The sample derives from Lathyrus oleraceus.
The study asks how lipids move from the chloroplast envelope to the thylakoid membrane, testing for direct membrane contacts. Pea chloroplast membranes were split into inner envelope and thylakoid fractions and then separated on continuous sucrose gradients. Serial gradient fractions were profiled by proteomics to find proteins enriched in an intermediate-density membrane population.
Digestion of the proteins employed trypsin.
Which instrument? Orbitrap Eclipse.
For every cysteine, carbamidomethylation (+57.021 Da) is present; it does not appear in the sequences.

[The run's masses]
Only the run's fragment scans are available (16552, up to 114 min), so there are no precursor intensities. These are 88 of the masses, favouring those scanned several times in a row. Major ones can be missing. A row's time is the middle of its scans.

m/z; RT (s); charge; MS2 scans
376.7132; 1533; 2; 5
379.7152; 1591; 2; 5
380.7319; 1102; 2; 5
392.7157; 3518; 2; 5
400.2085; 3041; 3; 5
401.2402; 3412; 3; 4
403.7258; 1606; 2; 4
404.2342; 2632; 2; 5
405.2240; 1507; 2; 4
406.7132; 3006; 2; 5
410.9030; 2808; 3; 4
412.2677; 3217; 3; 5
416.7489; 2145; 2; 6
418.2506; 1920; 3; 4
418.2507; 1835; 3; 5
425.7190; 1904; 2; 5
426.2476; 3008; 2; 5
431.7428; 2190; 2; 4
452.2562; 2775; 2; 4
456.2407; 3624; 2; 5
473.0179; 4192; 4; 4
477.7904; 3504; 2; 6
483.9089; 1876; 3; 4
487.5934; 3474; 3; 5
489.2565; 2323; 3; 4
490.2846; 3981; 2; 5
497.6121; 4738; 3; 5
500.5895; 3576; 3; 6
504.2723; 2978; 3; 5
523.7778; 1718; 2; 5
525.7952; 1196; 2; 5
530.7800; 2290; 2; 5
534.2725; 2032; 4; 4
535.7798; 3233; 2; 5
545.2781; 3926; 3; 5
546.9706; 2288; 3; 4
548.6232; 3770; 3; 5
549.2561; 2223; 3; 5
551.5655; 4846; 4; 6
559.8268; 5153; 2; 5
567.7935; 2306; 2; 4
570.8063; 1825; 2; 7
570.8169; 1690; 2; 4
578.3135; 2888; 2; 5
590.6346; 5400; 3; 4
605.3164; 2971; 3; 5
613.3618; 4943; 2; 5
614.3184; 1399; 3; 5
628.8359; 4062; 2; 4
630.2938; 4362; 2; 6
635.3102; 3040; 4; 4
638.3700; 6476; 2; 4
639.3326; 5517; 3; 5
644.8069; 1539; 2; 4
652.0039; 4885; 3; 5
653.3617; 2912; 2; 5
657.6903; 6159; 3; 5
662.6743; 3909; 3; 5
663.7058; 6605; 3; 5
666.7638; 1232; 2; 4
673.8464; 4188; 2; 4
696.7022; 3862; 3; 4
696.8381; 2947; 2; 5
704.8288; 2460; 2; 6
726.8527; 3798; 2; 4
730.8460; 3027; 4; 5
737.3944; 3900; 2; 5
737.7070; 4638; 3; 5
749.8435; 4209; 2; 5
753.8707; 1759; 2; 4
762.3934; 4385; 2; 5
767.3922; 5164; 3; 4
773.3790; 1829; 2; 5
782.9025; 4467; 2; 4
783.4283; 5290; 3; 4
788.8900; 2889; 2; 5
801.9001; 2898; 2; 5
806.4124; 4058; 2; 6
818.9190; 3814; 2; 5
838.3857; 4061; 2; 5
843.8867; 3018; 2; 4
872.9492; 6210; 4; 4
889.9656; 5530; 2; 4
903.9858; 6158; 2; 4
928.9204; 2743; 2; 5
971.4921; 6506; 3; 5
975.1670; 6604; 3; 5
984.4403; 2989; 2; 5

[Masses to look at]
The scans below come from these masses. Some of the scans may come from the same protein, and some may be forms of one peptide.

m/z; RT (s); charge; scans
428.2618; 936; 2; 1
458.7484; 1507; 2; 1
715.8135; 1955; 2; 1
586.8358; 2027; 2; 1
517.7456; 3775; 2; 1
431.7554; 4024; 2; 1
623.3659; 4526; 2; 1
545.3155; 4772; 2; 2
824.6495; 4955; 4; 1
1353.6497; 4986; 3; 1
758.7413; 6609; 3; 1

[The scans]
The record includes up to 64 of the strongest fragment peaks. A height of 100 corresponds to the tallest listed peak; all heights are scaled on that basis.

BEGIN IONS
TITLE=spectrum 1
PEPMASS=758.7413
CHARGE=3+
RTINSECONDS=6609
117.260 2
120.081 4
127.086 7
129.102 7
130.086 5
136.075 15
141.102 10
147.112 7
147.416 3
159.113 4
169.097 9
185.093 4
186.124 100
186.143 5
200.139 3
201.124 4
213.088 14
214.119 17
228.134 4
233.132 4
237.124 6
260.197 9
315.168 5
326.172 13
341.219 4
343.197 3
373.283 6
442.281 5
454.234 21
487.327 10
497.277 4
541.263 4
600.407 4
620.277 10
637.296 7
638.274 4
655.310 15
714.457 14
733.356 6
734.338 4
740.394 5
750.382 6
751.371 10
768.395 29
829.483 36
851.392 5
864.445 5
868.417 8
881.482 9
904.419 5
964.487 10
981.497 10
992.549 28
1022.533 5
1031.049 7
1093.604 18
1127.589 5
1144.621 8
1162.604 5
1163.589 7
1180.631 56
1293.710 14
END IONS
Fragment matches:
147.112: y1 +K
260.197: y2 +L
373.283: y3 +L
487.327: y4 +N
600.407: y5 +L
714.457: y6 +N
829.483: y7 +D
992.549: y8 +Y
1093.604: y9 +T
1180.631: y10 +S
1293.710: y11 +L
1031.049: y18++
214.119: b2 +NV
868.417: b8
981.497: b9 +L
129.102: y1-H2O
130.086: y1-NH3
1162.604: y10-H2O
1022.533: y18-NH3++
851.392: b8-NH3
964.487: b9-NH3
186.124: a2
185.093: internal PD-CO
200.139: internal NL-CO
201.124: internal LS
213.088: internal PD
228.134: internal NL
315.168: internal SNL
326.172: internal PDL
341.219: internal NLL
454.234: internal PDLQ
541.263: internal PDLQS
655.310: internal PDLQSN
136.075: Y immonium
Call: NVPDLQSNLLSTYDNLNLLK [99%]
From: Zinc metalloprotease egy2 (KIW84_021136, A0A9D4YCN1)

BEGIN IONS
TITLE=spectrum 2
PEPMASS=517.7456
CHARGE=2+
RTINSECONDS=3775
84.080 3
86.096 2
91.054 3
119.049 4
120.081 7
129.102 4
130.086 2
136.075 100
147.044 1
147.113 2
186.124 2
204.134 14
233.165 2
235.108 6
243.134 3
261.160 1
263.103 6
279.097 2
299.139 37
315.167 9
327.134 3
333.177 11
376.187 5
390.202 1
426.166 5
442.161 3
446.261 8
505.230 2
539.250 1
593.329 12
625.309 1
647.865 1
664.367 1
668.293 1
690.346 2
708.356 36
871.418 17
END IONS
Fragment matches:
147.113: y1 +K
204.134: y2 +G
333.177: y3 +E
446.261: y4 +L
593.329: y5 +F
708.356: y6 +D
871.418: y7 +Y
327.134: b2 +YY
442.161: b3 +D
129.102: y1-H2O
130.086: y1-NH3
186.124: y2-H2O
315.167: y3-H2O
690.346: y6-H2O
299.139: a2
233.165: internal FL-CO
235.108: internal DF-CO
243.134: internal LE
261.160: internal FL
263.103: internal DF
279.097: internal YD
376.187: internal DFL
390.202: internal FLE
426.166: internal YDF
505.230: internal DFLE
539.250: internal YDFL
84.080: K-NH3 immonium
86.096: L/I immonium
120.081: F immonium
136.075: Y immonium
Call: YYDFLEGK [99%]
From: peptidylprolyl isomerase (KIW84_050279, A0A9D4WL78)

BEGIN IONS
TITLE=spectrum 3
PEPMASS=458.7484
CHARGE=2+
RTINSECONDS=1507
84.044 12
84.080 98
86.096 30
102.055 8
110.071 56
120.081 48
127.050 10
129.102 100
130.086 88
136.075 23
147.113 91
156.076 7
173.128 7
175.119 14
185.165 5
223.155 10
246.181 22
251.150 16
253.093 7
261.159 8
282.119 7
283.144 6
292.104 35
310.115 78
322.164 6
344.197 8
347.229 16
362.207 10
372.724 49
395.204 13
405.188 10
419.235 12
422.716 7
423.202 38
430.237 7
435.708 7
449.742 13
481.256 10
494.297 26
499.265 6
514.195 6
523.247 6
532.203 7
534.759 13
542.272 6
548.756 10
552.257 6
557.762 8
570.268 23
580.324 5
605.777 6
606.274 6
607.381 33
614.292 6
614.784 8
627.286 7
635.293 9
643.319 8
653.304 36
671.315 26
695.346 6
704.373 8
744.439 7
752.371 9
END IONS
Fragment matches:
147.113: y1 +K
246.181: y2 +V
347.229: y3 +T
494.297: y4 +F
607.381: y5 +L
744.439: y6 +H
372.724: y6++
430.237: y7++ +D
310.115: b3 +GDH
423.202: b4 +L
570.268: b5 +F
671.315: b6 +T
129.102: y1-H2O
130.086: y1-NH3
292.104: b3-H2O
405.188: b4-H2O
552.257: b5-H2O
653.304: b6-H2O
752.371: b7-H2O
282.119: a3
395.204: a4
542.272: a5
643.319: a6
449.742: precursor-H2O++
223.155: internal HL-CO
251.150: internal HL
253.093: internal DH
261.159: internal LF
344.197: internal LFT-H2O
362.207: internal LFT
499.265: internal HLFT
84.080: K-NH3 immonium
86.096: L/I immonium
110.071: H immonium
120.081: F immonium
Call: GDHLFTVK [99%]
From: DnaJ homologue (P92424)

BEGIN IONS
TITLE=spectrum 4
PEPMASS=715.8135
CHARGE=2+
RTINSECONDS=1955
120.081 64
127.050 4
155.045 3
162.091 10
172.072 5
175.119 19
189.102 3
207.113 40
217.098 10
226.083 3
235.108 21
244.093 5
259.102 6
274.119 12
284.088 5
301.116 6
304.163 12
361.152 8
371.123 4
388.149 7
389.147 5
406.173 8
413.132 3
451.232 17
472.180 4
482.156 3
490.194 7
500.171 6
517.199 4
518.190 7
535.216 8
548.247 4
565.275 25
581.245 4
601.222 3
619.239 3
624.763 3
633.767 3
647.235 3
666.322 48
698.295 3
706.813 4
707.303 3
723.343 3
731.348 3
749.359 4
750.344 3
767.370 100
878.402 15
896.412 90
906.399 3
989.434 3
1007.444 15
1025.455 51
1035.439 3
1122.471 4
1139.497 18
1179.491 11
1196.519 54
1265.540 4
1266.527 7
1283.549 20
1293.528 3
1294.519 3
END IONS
Fragment matches:
175.119: y1 +R
304.163: y2 +E
451.232: y3 +F
565.275: y4 +N
666.322: y5 +T
767.370: y6 +T
896.412: y7 +E
1025.455: y8 +E
1139.497: y9 +N
1196.519: y10 +G
1283.549: y11 +S
235.108: b2 +FS
406.173: b4 +GN
535.216: b5 +E
548.247: y4-NH3
749.359: y6-H2O
750.344: y6-NH3
878.402: y7-H2O
1007.444: y8-H2O
1122.471: y9-NH3
1179.491: y10-NH3
1265.540: y11-H2O
1266.527: y11-NH3
633.767: y11-NH3++
217.098: b2-H2O
274.119: b3-H2O
389.147: b4-NH3
518.190: b5-NH3
647.235: b6-NH3
207.113: a2
706.813: precursor-H2O++
707.303: precursor-NH3++
172.072: internal GN
226.083: internal NE-H2O
244.093: internal NE
259.102: internal SGN
301.116: internal GNE
388.149: internal SGNE
120.081: F immonium
Call: FSGNEETTNFER [99%]
From: Mitochondrial adenine nucleotide transporter BTL3 (KIW84_054018, A0A9D4WUH5)

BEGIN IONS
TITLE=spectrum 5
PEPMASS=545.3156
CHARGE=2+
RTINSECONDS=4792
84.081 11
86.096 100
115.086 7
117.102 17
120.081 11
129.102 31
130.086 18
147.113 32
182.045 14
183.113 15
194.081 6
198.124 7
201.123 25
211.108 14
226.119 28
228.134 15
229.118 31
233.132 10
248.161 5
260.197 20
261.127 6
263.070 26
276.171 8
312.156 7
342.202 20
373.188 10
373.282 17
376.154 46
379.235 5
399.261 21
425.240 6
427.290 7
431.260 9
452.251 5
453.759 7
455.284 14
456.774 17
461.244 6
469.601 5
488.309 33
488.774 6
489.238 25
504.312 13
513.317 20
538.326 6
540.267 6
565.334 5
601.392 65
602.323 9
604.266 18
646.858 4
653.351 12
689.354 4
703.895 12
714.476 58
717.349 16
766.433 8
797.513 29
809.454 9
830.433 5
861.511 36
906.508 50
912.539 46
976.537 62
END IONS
Fragment matches:
147.113: y1 +K
260.197: y2 +I
373.282: y3 +I
488.309: y4 +D
601.392: y5 +I
714.476: y6 +I
861.511: y7 +M(ox)
431.260: y7++
976.537: y8 +D
488.774: y8++
229.118: b2 +ID
376.154: b3 +M(ox)
489.238: b4 +I
602.323: b5 +I
717.349: b6 +D
830.433: b7 +I
129.102: y1-H2O
130.086: y1-NH3
797.513: y7-CH4SO
399.261: y7-CH4SO++
912.539: y8-CH4SO
456.774: y8-CH4SO++
211.108: b2-H2O
312.156: b3-CH4SO
425.240: b4-CH4SO
538.326: b5-CH4SO
653.351: b6-CH4SO
766.433: b7-CH4SO
201.123: a2
461.244: a4
689.354: a6
513.317: precursor-CH4SO++
233.132: internal M(ox)I-CO
261.127: internal M(ox)I
263.070: internal DM(ox)
342.202: internal IID
455.284: internal IIDI
84.081: K-NH3 immonium
86.096: L/I immonium
Call: IDM(ox)IIDIIK [99%]
From: ATP synthase delta chain, chloroplastic (ATPD, Q02758)
Probably co-isolated: VQPQFKPPFLGFTK, charge 3, m/z 545.31; its peaks: b2 228.134, y2 248.161, y4 452.251, y5 565.334, y7 809.454, y8 906.508

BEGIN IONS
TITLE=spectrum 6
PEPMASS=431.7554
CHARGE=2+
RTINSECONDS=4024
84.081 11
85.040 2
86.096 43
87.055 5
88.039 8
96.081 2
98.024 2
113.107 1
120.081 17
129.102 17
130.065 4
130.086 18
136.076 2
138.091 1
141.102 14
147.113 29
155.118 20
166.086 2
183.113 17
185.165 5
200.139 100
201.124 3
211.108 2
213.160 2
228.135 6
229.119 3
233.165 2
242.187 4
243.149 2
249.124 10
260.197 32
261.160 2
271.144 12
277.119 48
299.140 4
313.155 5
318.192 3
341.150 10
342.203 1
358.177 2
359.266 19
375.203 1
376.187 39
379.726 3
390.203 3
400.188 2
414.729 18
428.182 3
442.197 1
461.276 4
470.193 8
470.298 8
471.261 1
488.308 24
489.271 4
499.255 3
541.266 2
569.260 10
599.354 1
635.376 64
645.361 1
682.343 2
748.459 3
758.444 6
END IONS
Fragment matches:
147.113: y1 +K
260.197: y2 +I
359.266: y3 +V
488.308: y4 +E
635.376: y5 +F
318.192: y5++
748.459: y6 +I
228.135: b2 +NI
375.203: b3 +F
129.102: y1-H2O
130.086: y1-NH3
242.187: y2-H2O
470.298: y4-H2O
211.108: b2-NH3
358.177: b3-NH3
87.055: a1
200.139: a2
185.165: internal VI-CO
201.124: internal EV-CO
213.160: internal VI
229.119: internal EV
233.165: internal IF-CO
249.124: internal FE-CO
261.160: internal IF
277.119: internal FE
342.203: internal EVI
376.187: internal FEV
390.203: internal IFE
489.271: internal IFEV
84.081: K-NH3 immonium
86.096: L/I immonium
120.081: F immonium
Call: NIFEVIK [99%]
From: Mitochondrial adenine nucleotide transporter BTL3 (KIW84_054018, A0A9D4WUH5)

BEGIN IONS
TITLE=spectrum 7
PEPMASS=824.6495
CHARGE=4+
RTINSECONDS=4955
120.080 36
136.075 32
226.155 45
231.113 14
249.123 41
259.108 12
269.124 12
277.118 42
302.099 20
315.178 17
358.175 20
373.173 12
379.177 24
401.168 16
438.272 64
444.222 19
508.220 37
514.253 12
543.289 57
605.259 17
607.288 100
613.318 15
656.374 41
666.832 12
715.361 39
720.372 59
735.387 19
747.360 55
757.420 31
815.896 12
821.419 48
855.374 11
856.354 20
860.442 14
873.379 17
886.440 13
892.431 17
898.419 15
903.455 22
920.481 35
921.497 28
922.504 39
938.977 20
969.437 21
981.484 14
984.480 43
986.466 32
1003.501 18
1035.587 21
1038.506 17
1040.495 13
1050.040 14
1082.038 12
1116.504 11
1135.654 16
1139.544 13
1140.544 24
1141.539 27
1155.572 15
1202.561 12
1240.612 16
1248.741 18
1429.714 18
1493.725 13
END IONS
Fragment matches:
379.177: y3 +GM(ox)R
508.220: y4 +E
607.288: y5 +V
720.372: y6 +I
821.419: y7 +T
984.480: y8 +Y
1202.561: y10 +AM(ox)
1493.725: y13 +PPP
747.360: y13++
903.455: y16++ +SPK
938.977: y17++ +A
1038.506: y19++ +AQ
1082.038: y20++ +S
1155.572: y21++ +F
1240.612: y23++ +GL
277.118: b2 +EF
605.259: b5 +VDN
873.379: b8 +PNG
986.466: b9 +L
315.178: y3-CH4SO
444.222: y4-CH4SO
543.289: y5-CH4SO
656.374: y6-CH4SO
757.420: y7-CH4SO
920.481: y8-CH4SO
1429.714: y13-CH4SO
715.361: y13-CH4SO++
1050.040: y20-CH4SO++
259.108: b2-H2O
358.175: b3-H2O
855.374: b8-H2O
856.354: b8-NH3
969.437: b9-NH3
1116.504: b10-NH3
249.123: a2
226.155: internal PK
269.124: internal PNG
120.080: F immonium
136.075: Y immonium
Call: EFVDNPNGLFSAQASPKPPPAM(ox)YTIVEGM(ox)R [99%]
From: peptidylprolyl isomerase (KIW84_050279, A0A9D4WL78)

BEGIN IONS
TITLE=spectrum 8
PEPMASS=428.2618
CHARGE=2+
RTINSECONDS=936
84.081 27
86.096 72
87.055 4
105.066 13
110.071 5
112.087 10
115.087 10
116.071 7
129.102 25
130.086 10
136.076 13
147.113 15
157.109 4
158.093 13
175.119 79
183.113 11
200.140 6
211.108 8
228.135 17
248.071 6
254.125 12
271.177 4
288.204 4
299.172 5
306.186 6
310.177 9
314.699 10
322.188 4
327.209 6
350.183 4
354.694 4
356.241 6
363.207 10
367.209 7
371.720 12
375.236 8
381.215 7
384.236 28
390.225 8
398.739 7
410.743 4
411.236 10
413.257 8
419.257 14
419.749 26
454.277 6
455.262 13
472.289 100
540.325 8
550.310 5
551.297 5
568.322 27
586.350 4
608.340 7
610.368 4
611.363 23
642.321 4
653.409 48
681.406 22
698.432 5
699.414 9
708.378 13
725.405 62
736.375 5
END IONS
Fragment matches:
175.119: y1 +R
288.204: y2 +I
375.236: y3 +S
472.289: y4 +P
314.699: y5++ +R
371.720: y6++ +N
228.135: b2 +LN
384.236: b3 +R
568.322: b5 +PS
681.406: b6 +I
157.109: y1-H2O
158.093: y1-NH3
271.177: y2-NH3
454.277: y4-H2O
455.262: y4-NH3
611.363: y5-NH3
306.186: y5-NH3++
725.405: y6-NH3
363.207: y6-NH3++
211.108: b2-NH3
367.209: b3-NH3
550.310: b5-H2O
551.297: b5-NH3
200.140: a2
356.241: a3
540.325: a5
653.409: a6
419.257: precursor-H2O++
419.749: precursor-NH3++
86.096: L/I immonium
87.055: N immonium
112.087: R-NH3 immonium
Call: LNRPSIR [99%]
From: DnaJ homologue (P92424)

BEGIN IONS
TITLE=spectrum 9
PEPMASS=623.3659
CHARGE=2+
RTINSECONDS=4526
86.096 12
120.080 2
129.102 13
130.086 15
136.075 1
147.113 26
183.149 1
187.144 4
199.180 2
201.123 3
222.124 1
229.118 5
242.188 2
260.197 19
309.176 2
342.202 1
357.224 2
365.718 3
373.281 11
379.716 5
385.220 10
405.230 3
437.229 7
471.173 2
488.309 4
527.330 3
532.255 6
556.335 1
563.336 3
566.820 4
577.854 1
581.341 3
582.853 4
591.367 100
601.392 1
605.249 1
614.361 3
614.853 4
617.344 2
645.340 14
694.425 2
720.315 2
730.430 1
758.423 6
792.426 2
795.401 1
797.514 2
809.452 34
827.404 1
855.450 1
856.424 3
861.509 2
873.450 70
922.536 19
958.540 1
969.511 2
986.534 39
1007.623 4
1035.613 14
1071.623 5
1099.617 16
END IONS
Compared with scan 5, this peptide measures about 156.10 Da heavier. The peaks in common include scan 5's y1, y2, y3, y4, y5 and y7. Moved by the same mass: scan 5's b2 to 385.220 (b3 here), b3 to 532.255 (b4 here), b4 to 645.340 (b5 here), b5 to 758.423 (b6 here), b6 to 873.450 (b7 here).
Fragment matches:
147.113: y1 +K
260.197: y2 +I
373.281: y3 +I
488.309: y4 +D
601.392: y5 +I
861.509: y7 +M(ox)I
385.220: b3 +RID
532.255: b4 +M(ox)
645.340: b5 +I
758.423: b6 +I
379.716: b6++
873.450: b7 +D
437.229: b7++
986.534: b8 +I
1099.617: b9 +I
129.102: y1-H2O
130.086: y1-NH3
242.188: y2-H2O
797.514: y7-CH4SO
581.341: b5-CH4SO
694.425: b6-CH4SO
809.452: b7-CH4SO
856.424: b7-NH3
922.536: b8-CH4SO
969.511: b8-NH3
357.224: a3
617.344: a5
730.430: a6
958.540: a8
1071.623: a9
591.367: precursor-CH4SO++
614.361: precursor-H2O++
614.853: precursor-NH3++
201.123: internal ID-CO
229.118: internal ID
342.202: internal IID
86.096: L/I immonium
Call: RIDM(ox)IIDIIK [99%]
From: ATP synthase delta chain, chloroplastic (ATPD, Q02758)

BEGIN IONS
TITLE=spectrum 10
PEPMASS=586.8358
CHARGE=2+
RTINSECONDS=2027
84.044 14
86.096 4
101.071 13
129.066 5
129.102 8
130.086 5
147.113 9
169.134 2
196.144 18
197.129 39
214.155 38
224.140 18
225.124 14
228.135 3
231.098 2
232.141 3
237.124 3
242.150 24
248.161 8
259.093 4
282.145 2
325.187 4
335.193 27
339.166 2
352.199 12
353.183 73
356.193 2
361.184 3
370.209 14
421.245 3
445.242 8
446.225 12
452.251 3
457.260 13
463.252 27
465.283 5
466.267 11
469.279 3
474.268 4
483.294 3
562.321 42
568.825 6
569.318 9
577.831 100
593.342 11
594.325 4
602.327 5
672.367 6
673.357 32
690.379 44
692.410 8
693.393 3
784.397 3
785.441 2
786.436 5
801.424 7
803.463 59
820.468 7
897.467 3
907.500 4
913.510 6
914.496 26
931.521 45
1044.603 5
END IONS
Fragment matches:
147.113: y1 +K
248.161: y2 +T
335.193: y3 +S
463.252: y4 +Q
562.321: y5 +V
690.379: y6 +Q
803.463: y7 +L
931.521: y8 +Q
466.267: y8++
1044.603: y9 +L
242.150: b2 +QL
370.209: b3 +Q
483.294: b4 +L
129.102: y1-H2O
130.086: y1-NH3
445.242: y4-H2O
446.225: y4-NH3
672.367: y6-H2O
673.357: y6-NH3
786.436: y7-NH3
913.510: y8-H2O
914.496: y8-NH3
457.260: y8-H2O++
224.140: b2-H2O
225.124: b2-NH3
352.199: b3-H2O
353.183: b3-NH3
465.283: b4-H2O
593.342: b5-H2O
594.325: b5-NH3
692.410: b6-H2O
693.393: b6-NH3
820.468: b7-H2O
907.500: b8-H2O
101.071: a1
214.155: a2
577.831: precursor-H2O++
228.135: internal QV
356.193: internal QVQ
469.279: internal QLQV
84.044: Q-NH3 immonium
86.096: L/I immonium
Call: QLQLQVQSTK [99%]
From: Mitochondrial adenine nucleotide transporter BTL3 (KIW84_054018, A0A9D4WUH5)

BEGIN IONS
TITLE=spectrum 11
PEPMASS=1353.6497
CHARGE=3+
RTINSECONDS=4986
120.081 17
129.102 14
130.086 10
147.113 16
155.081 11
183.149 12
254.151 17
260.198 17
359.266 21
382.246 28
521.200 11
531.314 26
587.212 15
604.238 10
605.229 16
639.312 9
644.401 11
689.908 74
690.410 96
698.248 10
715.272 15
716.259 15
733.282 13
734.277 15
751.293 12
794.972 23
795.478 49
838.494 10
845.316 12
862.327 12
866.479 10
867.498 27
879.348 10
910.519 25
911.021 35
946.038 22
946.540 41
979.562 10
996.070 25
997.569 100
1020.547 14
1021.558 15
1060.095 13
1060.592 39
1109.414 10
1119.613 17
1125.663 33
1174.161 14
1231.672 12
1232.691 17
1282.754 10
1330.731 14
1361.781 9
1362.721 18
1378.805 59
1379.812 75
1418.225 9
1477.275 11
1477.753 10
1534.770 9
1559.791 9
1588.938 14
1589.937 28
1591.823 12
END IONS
Fragment matches:
147.113: y1 +K
260.198: y2 +I
359.266: y3 +V
531.314: y5 +GD
644.401: y6 +L
997.569: y9 +PQQ
1125.663: y10 +K
1378.805: y13 +PGV
689.908: y13++
1588.938: y15 +PL
794.972: y15++
838.494: y16++ +S
910.519: y18++ +SG
946.038: y19++ +A
1060.095: y21++ +EV
521.200: b5
751.293: b7 +TE
879.348: b8 +Q
129.102: y1-H2O
130.086: y1-NH3
979.562: y9-H2O
1361.781: y13-NH3
604.238: b6-H2O
733.282: b7-H2O
862.327: b8-NH3
155.081: internal PG
254.151: internal PGV
382.246: internal PGVK
639.312: internal PQQLGD
120.081: F immonium
690.410: y13++ 13C
911.021: y18++ 13C
946.540: y19++ 13C
1379.812: y13 13C
Call: FSDGNTEQNDTQNM(ox)DNIEVASGSPLPGVKPQQLGDVIK [90%]
From: Zinc metalloprotease egy2 (KIW84_021136, A0A9D4YCN1)

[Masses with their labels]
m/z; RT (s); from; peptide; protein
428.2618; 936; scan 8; LNRPSIR; DnaJ homologue (P92424)
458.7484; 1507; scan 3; GDHLFTVK; DnaJ homologue (P92424)
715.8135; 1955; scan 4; FSGNEETTNFER; Mitochondrial adenine nucleotide transporter BTL3 (A0A9D4WUH5)
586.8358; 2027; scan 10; QLQLQVQSTK; Mitochondrial adenine nucleotide transporter BTL3 (A0A9D4WUH5)
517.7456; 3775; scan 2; YYDFLEGK; peptidylprolyl isomerase (A0A9D4WL78)
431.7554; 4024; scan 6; NIFEVIK; Mitochondrial adenine nucleotide transporter BTL3 (A0A9D4WUH5)
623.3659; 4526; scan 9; RIDM(ox)IIDIIK; ATPD
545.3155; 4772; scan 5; IDM(ox)IIDIIK; ATPD
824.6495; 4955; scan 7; EFVDNPNGLFSAQASPKPPPAM(ox)YTIVEGM(ox)R; peptidylprolyl isomerase (A0A9D4WL78)
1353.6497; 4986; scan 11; FSDGNTEQNDTQNM(ox)DNIEVASGSPLPGVKPQQLGDVIK; Zinc metalloprotease egy2 (A0A9D4YCN1)
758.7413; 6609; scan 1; NVPDLQSNLLSTYDNLNLLK; Zinc metalloprotease egy2 (A0A9D4YCN1)

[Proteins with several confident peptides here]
- Scans 1 and 11: 2 peptides of Zinc metalloprotease egy2 (KIW84_021136, A0A9D4YCN1). These scans cover residues 103-140 and 251-270 of its 516 residues.
- Scans 2 and 7: 2 peptides of peptidylprolyl isomerase (KIW84_050279, A0A9D4WL78). These scans cover residues 105-112 and 169-198 of its 239 residues.
- Scans 3 and 8: 2 peptides of DnaJ homologue (P92424). These scans cover residues 391-405 of its 498 residues.
- Scans 4, 6 and 10: 3 peptides of Mitochondrial adenine nucleotide transporter BTL3 (KIW84_054018, A0A9D4WUH5). These scans cover residues 166-172, 215-226 and 364-373 of its 424 residues.
- Scans 5 and 9: 2 peptides of ATP synthase delta chain, chloroplastic (ATPD, Q02758). These scans cover residues 148-157 of its 251 residues.